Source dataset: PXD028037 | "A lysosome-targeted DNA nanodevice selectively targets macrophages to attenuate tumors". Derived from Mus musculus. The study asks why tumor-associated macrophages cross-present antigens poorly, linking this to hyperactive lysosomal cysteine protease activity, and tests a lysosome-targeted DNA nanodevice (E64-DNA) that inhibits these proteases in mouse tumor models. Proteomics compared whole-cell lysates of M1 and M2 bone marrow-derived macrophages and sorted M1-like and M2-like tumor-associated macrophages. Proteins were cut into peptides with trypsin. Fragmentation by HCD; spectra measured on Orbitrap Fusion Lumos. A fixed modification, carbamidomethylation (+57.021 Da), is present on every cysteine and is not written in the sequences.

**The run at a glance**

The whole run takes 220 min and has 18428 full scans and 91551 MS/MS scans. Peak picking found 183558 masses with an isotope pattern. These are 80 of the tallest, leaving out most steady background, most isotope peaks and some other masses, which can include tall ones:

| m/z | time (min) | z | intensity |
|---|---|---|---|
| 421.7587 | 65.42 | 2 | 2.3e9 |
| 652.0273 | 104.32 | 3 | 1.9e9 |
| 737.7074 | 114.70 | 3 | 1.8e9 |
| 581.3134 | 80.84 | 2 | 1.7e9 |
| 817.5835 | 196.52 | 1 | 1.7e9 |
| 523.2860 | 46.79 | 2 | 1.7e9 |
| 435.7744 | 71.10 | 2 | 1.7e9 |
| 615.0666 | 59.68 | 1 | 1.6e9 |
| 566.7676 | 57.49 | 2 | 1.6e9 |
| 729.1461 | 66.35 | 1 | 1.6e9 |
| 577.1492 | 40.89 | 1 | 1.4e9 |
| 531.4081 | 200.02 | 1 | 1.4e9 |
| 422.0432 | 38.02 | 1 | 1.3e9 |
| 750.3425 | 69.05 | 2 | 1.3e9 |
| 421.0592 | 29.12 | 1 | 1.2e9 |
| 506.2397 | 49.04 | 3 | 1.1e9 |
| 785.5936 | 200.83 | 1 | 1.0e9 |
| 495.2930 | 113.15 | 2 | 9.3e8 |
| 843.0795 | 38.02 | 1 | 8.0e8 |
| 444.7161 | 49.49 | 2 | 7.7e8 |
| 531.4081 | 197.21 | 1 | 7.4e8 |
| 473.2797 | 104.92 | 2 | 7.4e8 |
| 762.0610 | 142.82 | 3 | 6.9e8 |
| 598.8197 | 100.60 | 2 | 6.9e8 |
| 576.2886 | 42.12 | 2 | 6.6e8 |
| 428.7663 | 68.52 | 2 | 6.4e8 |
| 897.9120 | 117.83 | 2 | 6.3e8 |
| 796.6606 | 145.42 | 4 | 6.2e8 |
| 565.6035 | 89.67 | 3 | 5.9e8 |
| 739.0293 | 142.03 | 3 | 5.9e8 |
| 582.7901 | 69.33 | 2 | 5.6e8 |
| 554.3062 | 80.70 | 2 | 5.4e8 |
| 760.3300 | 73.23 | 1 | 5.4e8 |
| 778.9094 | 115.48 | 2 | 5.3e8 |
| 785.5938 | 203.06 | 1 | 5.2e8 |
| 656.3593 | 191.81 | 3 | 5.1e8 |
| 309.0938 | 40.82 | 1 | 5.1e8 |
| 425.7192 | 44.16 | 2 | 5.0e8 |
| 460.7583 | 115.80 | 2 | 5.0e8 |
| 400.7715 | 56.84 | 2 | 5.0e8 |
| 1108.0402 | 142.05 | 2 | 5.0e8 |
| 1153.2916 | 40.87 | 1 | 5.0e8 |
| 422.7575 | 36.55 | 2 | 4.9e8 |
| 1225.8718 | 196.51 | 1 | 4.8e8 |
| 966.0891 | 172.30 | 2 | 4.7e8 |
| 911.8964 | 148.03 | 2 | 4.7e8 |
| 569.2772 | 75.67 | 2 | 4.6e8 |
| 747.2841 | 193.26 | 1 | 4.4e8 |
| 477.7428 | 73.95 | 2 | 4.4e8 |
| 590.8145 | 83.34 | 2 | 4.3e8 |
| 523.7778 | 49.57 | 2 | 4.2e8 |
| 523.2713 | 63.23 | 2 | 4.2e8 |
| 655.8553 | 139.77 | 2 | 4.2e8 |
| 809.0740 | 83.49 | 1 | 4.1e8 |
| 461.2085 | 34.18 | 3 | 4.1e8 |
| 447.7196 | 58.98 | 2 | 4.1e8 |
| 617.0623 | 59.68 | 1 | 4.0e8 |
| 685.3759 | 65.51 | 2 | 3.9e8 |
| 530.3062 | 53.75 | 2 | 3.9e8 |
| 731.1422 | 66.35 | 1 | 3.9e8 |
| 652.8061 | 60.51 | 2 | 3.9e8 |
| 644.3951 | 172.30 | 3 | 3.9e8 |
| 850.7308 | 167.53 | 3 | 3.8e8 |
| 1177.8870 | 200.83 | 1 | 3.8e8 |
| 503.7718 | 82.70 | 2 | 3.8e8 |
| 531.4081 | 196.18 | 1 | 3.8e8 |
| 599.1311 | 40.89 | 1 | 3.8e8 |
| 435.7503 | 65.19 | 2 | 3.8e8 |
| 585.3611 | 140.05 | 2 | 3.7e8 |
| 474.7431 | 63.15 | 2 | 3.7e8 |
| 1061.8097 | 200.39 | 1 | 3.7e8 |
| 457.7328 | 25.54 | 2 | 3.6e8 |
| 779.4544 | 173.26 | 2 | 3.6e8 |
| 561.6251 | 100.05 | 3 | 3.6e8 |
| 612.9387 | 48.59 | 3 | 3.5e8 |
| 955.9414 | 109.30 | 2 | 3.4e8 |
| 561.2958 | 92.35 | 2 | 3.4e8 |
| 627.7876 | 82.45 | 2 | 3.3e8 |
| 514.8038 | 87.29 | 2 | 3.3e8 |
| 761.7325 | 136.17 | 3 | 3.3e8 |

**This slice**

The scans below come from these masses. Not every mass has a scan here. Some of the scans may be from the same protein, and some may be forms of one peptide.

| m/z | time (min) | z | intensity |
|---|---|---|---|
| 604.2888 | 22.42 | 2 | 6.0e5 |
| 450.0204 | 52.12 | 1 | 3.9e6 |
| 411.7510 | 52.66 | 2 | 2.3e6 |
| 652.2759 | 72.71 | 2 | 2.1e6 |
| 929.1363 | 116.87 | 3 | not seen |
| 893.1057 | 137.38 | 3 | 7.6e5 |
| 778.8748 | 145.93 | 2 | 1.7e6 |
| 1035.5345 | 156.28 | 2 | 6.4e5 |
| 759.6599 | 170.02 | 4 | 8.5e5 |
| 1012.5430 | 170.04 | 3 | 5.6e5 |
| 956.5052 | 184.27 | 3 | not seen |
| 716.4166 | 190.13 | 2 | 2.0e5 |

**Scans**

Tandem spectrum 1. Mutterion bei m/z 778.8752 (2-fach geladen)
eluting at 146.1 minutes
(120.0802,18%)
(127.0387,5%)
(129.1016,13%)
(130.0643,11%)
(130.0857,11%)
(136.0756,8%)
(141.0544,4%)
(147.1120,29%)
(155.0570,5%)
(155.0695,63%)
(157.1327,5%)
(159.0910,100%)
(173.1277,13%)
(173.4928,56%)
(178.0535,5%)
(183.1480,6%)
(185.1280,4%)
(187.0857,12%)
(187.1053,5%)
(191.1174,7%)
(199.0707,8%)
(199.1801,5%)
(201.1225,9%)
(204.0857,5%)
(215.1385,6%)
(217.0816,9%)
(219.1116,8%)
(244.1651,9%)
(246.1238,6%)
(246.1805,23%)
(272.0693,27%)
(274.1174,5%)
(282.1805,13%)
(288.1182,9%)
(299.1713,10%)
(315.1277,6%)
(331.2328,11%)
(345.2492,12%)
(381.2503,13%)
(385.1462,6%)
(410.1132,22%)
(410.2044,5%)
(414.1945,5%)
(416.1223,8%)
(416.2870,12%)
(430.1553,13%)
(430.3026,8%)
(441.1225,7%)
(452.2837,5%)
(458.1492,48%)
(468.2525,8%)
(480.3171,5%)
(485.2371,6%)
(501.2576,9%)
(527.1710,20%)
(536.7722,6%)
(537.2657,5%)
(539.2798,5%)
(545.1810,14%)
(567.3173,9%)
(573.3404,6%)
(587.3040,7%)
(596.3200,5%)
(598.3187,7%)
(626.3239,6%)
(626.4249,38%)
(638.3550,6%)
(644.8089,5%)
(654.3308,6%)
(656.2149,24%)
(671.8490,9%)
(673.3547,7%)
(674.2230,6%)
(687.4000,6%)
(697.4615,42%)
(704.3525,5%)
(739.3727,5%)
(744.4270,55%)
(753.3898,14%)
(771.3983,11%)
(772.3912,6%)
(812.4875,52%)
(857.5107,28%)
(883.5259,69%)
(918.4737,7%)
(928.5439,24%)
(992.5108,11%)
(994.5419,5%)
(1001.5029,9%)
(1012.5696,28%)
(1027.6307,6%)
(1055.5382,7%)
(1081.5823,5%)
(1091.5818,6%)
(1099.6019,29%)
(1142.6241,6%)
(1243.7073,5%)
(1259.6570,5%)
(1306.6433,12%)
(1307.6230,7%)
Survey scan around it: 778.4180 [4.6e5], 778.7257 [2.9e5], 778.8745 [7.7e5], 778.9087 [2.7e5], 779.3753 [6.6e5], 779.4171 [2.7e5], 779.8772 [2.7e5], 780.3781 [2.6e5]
Peak assignments:
* 159.0910 = immonium W
* 883.5259 = y9
* 812.4875 = y8
* 458.1492 = b3
* 697.4615 = y7
* 626.4249 = y6
* 1099.6019 = y11
* 147.1120 = y1
* 1012.5696 = y10
* 272.0693 = b2
* 656.2149 = b5-H2O
* 246.1805 = y2
* 527.1710 = b4-H2O
* 545.1810 = b4
* 129.1016 = y1-H2O
* 430.1553 = a3
* 282.1805 = APL internal
* 381.2503 = PLAV internal
* 416.2870 = y4
* 345.2492 = y3
* 130.0857 = y1-NH3
* 217.0816 = SE internal
* 288.1182 = SEA internal
* 199.0707 = SE-H2O internal
* 441.1225 = b3-NH3
* 246.1238 = WS-CO internal
* 674.2230 = b5
* 1081.5823 = y11-H2O
* 157.1327 = LA-CO internal
* 274.1174 = WS internal
* 480.3171 = PLAVV internal
* 185.1280 = LA internal
Call: CQ(-17.03)WSEADAPLAVVK (confidence 75%)
Source protein: Scaffold attachment factor B1 (Safb, D3YXK2) (or a close relative), if the peptide is right

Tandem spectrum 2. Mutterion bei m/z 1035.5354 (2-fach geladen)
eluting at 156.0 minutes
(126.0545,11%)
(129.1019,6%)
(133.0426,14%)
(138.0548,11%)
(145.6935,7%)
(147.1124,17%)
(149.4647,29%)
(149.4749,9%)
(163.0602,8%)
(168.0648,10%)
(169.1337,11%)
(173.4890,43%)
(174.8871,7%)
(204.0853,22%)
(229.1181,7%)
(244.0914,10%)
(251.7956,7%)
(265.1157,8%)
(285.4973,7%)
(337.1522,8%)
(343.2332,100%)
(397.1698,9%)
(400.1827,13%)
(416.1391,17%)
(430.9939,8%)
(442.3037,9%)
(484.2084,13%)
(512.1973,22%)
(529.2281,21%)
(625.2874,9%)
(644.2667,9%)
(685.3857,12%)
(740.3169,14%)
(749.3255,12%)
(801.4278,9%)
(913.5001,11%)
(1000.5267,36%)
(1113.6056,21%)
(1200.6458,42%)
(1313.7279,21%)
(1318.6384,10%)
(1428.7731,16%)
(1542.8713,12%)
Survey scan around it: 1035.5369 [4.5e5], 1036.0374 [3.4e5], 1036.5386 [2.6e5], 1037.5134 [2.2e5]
Peak assignments:
* 343.2332 = y3
* 1200.6458 = y11
* 1000.5267 = y9
* 512.1973 = b5-NH3
* 1313.7279 = y12
* 529.2281 = b5
* 1113.6056 = y10
* 416.1391 = DGNE internal
* 147.1124 = y1
* 1428.7731 = y13
* 740.3169 = b7-NH3
* 400.1827 = b4
* 685.3857 = y6
* 913.5001 = y8
* 244.0914 = NE internal
* 442.3037 = y4
* 625.2874 = b6-NH3
* 229.1181 = b2
* 129.1019 = y1-H2O
Call: LDGNELDLSLSDLNEVPVK (confidence 99%)
Source protein: Leucine-rich repeat-containing protein 59 (Lrrc59, Q922Q8)

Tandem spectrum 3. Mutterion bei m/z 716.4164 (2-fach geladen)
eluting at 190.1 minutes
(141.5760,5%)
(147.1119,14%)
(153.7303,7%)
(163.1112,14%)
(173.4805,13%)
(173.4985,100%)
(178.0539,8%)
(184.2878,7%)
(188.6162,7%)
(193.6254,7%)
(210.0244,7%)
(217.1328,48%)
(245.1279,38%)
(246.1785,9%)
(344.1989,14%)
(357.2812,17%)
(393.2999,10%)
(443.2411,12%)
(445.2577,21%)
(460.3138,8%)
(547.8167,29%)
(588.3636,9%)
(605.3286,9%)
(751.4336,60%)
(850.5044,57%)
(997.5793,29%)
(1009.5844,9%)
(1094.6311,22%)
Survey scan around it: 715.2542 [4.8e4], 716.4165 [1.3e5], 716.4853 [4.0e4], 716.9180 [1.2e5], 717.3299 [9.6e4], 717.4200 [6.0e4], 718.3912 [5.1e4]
Peak assignments:
* 751.4336 = y6
* 850.5044 = y7
* 217.1328 = PF-CO internal
* 245.1279 = PF internal
* 997.5793 = y8
* 547.8167 = y9++
* 1094.6311 = y9
* 344.1989 = PFV internal
* 147.1119 = y1
* 588.3636 = y5
* 246.1785 = y2
* 460.3138 = y4
Call: (-17.03)-QILPFVYQTIVK (confidence 99%)
Source protein: 5'-3' exoribonuclease 1 (Xrn1, P97789)

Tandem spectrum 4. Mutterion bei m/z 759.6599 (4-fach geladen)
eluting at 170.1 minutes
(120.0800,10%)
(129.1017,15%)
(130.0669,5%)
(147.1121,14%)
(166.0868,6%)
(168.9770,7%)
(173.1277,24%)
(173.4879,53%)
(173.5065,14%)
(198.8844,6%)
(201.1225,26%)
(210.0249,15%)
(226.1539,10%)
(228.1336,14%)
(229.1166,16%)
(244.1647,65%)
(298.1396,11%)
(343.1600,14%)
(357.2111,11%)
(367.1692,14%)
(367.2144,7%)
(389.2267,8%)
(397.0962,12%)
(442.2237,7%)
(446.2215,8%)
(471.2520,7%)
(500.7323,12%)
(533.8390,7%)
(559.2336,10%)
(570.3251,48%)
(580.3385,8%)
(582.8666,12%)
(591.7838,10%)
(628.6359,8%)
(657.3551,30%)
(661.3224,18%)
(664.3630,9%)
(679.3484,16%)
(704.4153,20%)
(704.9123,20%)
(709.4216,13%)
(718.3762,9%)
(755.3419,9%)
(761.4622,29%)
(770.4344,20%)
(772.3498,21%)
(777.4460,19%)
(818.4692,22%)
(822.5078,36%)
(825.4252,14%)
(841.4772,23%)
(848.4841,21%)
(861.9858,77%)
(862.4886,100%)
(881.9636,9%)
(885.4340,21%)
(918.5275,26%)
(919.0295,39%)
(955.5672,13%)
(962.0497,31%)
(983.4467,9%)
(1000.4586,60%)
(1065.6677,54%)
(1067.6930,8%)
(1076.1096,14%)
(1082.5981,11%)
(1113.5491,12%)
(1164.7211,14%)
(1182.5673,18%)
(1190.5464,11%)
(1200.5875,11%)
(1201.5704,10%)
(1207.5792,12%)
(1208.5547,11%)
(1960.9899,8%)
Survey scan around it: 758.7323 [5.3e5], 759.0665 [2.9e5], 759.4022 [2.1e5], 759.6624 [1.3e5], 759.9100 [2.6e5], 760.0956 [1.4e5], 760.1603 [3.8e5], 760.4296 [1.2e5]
Peak assignments:
* 862.4886 = y16++ iso1
* 861.9858 = y16++
* 244.1647 = y2
* 1000.4586 = b9
* 1065.6677 = y10
* 919.0295 = y17++ iso1
* 962.0497 = y18++
* 918.5275 = y17++
* 818.4692 = y15++
* 772.3498 = b7
* 885.4340 = b8
* 704.9123 = y13++ iso1
* 704.4153 = y13++
* 1182.5673 = b11-H2O
* 129.1017 = y1-H2O
* 1164.7211 = y11
* 1076.1096 = y20++
* 343.1600 = DLN internal
* 147.1121 = y1
* 1113.5491 = b10
* 500.7323 = b9++
* 582.8666 = y11++
* 1200.5875 = b11
* 357.2111 = b3
* 591.7838 = b11-H2O++
* 226.1539 = y2-H2O
* 983.4467 = b9-NH3
Call: DKLDGNELDLSLSDLNEVPVKELAALPK (confidence 90%)
Source protein: Leucine-rich repeat-containing protein 59 (Lrrc59, Q922Q8)

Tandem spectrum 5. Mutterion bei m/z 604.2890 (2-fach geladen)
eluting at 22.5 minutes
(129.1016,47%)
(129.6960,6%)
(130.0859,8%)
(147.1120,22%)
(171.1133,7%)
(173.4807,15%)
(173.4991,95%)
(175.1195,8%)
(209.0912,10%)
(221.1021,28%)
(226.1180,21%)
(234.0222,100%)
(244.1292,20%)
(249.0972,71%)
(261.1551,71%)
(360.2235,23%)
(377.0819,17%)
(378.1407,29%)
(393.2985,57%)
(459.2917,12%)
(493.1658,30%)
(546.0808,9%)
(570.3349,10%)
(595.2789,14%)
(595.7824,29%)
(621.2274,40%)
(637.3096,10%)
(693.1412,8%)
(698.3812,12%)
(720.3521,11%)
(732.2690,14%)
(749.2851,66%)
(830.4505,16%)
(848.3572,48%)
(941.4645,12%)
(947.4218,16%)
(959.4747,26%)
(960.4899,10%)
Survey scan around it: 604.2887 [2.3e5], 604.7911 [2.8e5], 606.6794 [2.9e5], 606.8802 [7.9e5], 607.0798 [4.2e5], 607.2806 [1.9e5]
Peak assignments:
* 249.0972 = b2
* 261.1551 = y2
* 749.2851 = b6
* 848.3572 = b7
* 129.1016 = y1-H2O
* 621.2274 = b5
* 493.1658 = b4
* 378.1407 = b3
* 595.7824 = precursor-NH3++
* 221.1021 = a2
* 959.4747 = y8
* 360.2235 = y3
* 147.1120 = y1
* 244.1292 = y2-NH3
* 947.4218 = b8
* 595.2789 = precursor-H2O++
* 459.2917 = y4
* 698.3812 = y6-NH3
* 941.4645 = y8-H2O
* 130.0859 = y1-NH3
Call: (-17.03)-QHEDQQVVNK (confidence 99%)
Source protein: Erbin (Erbin, Q80TH2)

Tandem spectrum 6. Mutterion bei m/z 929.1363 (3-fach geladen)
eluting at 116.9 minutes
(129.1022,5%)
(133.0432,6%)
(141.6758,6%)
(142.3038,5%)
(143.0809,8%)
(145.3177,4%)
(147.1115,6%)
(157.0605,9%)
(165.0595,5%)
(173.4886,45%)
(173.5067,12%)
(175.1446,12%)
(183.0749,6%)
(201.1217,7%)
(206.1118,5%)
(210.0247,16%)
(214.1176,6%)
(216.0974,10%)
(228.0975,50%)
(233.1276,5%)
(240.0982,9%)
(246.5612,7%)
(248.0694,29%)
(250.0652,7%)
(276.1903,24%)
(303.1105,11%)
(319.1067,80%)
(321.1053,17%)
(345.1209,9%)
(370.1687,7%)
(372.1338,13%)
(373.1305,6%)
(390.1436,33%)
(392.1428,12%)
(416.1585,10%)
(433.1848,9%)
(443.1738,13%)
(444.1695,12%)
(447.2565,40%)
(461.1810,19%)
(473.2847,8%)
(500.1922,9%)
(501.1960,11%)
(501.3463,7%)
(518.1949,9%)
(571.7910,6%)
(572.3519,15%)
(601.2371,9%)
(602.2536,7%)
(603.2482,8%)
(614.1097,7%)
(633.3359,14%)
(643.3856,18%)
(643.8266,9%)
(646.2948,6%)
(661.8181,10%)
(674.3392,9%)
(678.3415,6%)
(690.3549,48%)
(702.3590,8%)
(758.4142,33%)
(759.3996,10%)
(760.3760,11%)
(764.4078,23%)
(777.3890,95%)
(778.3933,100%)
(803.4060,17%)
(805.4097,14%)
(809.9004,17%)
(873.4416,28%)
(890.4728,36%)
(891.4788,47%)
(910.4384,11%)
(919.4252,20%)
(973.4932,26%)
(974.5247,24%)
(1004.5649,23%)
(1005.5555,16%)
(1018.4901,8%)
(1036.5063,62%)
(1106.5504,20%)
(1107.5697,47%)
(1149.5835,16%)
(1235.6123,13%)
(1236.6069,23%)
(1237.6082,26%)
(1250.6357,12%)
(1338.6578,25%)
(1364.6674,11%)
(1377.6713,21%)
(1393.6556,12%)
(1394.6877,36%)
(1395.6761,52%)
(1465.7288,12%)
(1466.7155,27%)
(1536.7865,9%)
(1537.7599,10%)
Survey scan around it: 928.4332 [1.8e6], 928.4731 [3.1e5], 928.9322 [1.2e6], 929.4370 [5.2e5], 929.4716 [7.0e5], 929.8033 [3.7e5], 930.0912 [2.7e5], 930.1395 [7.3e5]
Peak assignments:
* 1036.5063 = y9
* 758.4142 = y7
* 873.4416 = y8
* 974.5247 = b9
* 764.4078 = b7
* 643.3856 = y6
* 809.9004 = b15-H2O++
* 1149.5835 = y10
* 572.3519 = y5
* 1235.6123 = b11
* 1250.6357 = y11
* 1364.6674 = y12
* 661.8181 = b12++
* 674.3392 = y12-NH3++
* 702.3590 = b13-H2O++
* 1018.4901 = y9-H2O
* 473.2847 = y4
* 201.1217 = b2
* 133.0432 = immonium C(cam)
Call: VTGLHQQPLCTSVNTIYDN(+0.98)AVQGLR (confidence 99%)
Source protein: Leucine-rich repeat-containing protein 59 (Lrrc59, Q922Q8)

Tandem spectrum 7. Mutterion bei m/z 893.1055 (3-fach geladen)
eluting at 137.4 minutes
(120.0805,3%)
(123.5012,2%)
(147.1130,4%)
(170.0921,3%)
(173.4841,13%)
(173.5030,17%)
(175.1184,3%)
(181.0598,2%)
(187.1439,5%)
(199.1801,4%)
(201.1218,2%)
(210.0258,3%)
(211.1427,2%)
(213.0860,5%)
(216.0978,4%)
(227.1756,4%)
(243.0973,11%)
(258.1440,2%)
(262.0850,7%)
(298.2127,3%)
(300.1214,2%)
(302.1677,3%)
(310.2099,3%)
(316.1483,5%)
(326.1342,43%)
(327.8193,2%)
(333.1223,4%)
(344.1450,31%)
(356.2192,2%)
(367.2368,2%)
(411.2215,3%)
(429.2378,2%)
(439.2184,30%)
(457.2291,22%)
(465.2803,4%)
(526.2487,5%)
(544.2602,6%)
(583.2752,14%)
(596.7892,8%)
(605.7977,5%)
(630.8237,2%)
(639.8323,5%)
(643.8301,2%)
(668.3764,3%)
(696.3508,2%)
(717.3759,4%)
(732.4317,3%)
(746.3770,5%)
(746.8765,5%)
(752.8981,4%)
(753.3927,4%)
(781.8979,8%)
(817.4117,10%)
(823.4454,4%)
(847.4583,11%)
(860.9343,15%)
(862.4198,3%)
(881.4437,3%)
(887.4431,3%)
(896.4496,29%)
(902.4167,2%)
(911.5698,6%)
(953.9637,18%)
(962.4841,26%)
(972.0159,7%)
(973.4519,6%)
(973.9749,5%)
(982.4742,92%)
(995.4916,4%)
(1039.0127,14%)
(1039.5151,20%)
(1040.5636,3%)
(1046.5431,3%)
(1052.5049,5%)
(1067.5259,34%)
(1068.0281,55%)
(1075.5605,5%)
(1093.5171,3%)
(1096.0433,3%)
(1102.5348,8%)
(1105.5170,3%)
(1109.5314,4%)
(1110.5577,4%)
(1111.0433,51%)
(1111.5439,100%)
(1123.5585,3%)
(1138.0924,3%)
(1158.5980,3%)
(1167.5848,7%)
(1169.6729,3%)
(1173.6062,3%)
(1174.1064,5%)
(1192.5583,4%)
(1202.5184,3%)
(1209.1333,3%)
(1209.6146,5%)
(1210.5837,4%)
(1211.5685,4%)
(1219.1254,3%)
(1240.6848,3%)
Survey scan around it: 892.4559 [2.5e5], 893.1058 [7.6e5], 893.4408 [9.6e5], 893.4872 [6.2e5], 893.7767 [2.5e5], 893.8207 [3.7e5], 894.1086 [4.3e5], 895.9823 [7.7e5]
Peak assignments:
* 1111.5439 = y25++ iso1
* 982.4742 = y22++
* 1068.0281 = y24++ iso1
* 1111.0433 = y25++
* 326.1342 = b3-H2O
* 1067.5259 = y24++
* 344.1450 = b3
* 439.2184 = b4-H2O
* 896.4496 = y20++
* 457.2291 = b4
* 1039.5151 = y23++ iso1
* 953.9637 = y21++
* 860.9343 = y19++
* 583.2752 = b6-H2O
* 1039.0127 = y23++
* 243.0973 = b2
* 817.4117 = y18++
* 1102.5348 = y25-NH3++
* 781.8979 = y17++
* 1167.5848 = y26++
* 544.2602 = b5
* 746.8765 = y16++ iso1
* 526.2487 = b5-H2O
* 746.3770 = y16++
* 316.1483 = a3
* 1105.5170 = y11-NH3
* 175.1184 = y1
* 258.1440 = LSG internal
* 696.3508 = b7-H2O
* 201.1218 = LS internal
Call: (+42.01)-AETLSGLGDASAAGAAAVSSAASETGTRR (confidence 90%)
Source protein: Scaffold attachment factor B1 (Safb, D3YXK2)

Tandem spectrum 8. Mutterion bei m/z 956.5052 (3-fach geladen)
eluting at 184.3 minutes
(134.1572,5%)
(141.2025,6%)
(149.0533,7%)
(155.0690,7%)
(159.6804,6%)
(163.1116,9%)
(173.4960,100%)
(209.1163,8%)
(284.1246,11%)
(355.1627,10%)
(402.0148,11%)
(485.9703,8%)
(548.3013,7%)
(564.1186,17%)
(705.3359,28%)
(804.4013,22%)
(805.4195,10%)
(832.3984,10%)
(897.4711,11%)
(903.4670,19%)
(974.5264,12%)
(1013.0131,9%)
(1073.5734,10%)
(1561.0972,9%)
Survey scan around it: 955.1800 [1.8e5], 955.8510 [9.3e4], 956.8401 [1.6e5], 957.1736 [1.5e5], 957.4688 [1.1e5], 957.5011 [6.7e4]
Peak assignments:
* 705.3359 = y7
* 804.4013 = y8
* 903.4670 = y9
* 284.1246 = b3
* 355.1627 = PEGA internal
* 1073.5734 = y11
Call: GEPPTLNGITFSIPEGALVAVVGQVGCGK (confidence 60%)
Source protein: Multidrug resistance-associated protein 1 (Abcc1, O35379), if the peptide is right

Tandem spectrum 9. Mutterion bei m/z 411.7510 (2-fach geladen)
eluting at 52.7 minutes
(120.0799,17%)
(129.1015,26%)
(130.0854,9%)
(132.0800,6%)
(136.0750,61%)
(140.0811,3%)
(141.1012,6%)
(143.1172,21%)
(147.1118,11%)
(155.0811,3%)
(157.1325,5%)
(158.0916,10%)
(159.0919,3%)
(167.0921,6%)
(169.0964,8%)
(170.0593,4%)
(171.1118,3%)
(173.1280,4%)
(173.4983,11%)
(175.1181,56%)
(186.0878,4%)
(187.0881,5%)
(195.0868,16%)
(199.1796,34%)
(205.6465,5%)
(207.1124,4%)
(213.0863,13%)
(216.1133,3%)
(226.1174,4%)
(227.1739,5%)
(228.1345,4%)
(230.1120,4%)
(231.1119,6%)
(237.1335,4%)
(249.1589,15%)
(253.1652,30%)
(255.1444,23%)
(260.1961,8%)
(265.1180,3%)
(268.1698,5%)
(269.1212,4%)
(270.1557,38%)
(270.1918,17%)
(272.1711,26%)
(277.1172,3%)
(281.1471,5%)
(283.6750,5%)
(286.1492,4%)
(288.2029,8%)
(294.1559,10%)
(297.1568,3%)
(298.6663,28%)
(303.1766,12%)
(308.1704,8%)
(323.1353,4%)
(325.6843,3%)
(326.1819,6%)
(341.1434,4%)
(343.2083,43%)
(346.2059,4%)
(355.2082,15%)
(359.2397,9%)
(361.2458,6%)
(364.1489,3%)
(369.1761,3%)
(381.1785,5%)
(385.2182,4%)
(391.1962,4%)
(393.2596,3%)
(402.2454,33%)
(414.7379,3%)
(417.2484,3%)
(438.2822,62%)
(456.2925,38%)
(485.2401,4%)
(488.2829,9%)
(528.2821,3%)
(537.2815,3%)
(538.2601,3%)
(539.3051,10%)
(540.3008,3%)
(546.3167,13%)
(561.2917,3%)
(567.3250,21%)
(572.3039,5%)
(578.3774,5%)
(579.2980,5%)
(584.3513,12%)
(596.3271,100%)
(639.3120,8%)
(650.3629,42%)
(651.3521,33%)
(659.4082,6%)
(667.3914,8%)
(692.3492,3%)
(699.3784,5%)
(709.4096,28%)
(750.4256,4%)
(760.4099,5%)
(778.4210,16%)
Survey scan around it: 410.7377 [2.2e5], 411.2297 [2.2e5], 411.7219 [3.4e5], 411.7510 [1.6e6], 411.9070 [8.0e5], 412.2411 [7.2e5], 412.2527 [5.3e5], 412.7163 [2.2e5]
Peak assignments:
* 175.1181 = y1
* 270.1557 = y4++
* 402.2454 = y3
* 709.4096 = y6
* 143.1172 = a2
* 355.2082 = y6++
* 539.3051 = y4
* 158.0916 = y1-NH3
* 288.2029 = y2
* 385.2182 = y3-NH3
* 171.1118 = b2
Call: IGLHNLR (confidence 98%)
Source protein: Multidrug resistance-associated protein 1 (Abcc1, O35379)
Another precursor seems to contribute: LRPAPDQLAPR (3+), giving b2 270.1918, y2 272.1711, y3 343.2083, b4 438.2822, y4 456.2925, y5 584.3513, b6 650.3629, y6 699.3784, b7 778.4210

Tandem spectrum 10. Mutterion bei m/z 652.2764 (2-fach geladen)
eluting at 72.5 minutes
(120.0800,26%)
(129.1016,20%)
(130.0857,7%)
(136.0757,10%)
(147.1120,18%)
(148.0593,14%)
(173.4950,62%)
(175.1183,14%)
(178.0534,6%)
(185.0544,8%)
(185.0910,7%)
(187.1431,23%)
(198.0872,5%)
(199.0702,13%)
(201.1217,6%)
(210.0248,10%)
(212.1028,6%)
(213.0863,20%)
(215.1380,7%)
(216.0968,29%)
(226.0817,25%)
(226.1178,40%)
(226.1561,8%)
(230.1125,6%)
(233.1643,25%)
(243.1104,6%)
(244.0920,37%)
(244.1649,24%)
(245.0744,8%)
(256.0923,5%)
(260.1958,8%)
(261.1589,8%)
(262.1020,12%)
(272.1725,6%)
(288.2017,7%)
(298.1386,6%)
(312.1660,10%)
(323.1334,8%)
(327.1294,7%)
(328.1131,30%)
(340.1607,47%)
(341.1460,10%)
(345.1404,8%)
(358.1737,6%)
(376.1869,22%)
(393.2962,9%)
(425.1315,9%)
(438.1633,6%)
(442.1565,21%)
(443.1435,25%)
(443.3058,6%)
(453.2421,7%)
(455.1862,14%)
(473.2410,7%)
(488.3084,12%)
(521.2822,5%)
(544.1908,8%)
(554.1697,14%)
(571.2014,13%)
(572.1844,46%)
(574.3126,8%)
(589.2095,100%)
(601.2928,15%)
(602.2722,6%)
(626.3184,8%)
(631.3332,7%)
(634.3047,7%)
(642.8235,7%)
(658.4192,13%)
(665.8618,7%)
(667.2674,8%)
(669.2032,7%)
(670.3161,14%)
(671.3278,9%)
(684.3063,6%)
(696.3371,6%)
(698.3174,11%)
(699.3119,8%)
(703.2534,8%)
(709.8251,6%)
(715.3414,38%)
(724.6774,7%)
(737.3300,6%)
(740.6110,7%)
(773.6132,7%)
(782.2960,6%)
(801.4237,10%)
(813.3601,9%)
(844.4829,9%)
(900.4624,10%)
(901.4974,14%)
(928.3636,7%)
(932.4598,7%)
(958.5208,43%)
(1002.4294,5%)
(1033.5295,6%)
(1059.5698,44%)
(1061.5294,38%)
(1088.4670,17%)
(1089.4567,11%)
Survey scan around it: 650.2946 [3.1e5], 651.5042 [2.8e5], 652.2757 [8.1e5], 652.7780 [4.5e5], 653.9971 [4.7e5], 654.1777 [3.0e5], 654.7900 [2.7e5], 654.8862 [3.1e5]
Peak assignments:
* 589.2095 = y5
* 340.1607 = PQN internal
* 572.1844 = y5-NH3
* 715.3414 = b6
* 244.0920 = y2-H2O
* 328.1131 = PDD internal
* 120.0800 = immonium F
* 233.1643 = a2
* 376.1869 = b3
* 442.1565 = NPDD internal
* 601.2928 = b5
* 148.0593 = y1
* 455.1862 = DPQN internal
* 571.2014 = y5-H2O
* 262.1020 = y2
* 698.3174 = b6-NH3
* 341.1460 = DPQ internal
* 703.2534 = y6
* 667.2674 = PQNPDD internal
* 261.1589 = b2
* 245.0744 = y2-NH3
* 928.3636 = y8
* 327.1294 = NPD internal
* 473.2410 = b4
* 358.1737 = b3-H2O
Call: IFDPQNPDDNE (confidence 99%)
Source protein: Crk-like protein (Crkl, P47941)

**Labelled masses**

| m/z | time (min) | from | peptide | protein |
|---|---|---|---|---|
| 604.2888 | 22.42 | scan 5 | (-17.03)-QHEDQQVVNK | Erbin |
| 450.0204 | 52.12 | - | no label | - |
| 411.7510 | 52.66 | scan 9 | IGLHNLR | Abcc1 |
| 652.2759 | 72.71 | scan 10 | IFDPQNPDDNE | Crkl |
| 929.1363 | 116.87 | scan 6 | VTGLHQQPLCTSVNTIYDN(+0.98)AVQGLR | Lrrc59 |
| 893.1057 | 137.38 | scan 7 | (+42.01)-AETLSGLGDASAAGAAAVSSAASETGTRR | Safb |
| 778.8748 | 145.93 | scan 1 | CQ(-17.03)WSEADAPLAVVK (uncertain) | Safb (or a close relative), if the peptide is right |
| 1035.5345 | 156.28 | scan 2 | LDGNELDLSLSDLNEVPVK | Lrrc59 |
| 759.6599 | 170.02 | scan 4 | DKLDGNELDLSLSDLNEVPVKELAALPK | Lrrc59 |
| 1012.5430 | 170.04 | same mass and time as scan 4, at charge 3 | DKLDGNELDLSLSDLNEVPVKELAALPK | Lrrc59 |
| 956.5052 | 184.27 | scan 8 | GEPPTLNGITFSIPEGALVAVVGQVGCGK (uncertain) | Abcc1, if the peptide is right |
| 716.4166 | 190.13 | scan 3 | (-17.03)-QILPFVYQTIVK | Xrn1 |

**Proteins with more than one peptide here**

- Scans 2, 4 and 6: 3 peptides of Leucine-rich repeat-containing protein 59 (Lrrc59, Q922Q8). These scans cover residues 13-40 and 268-292 of its 307 residues.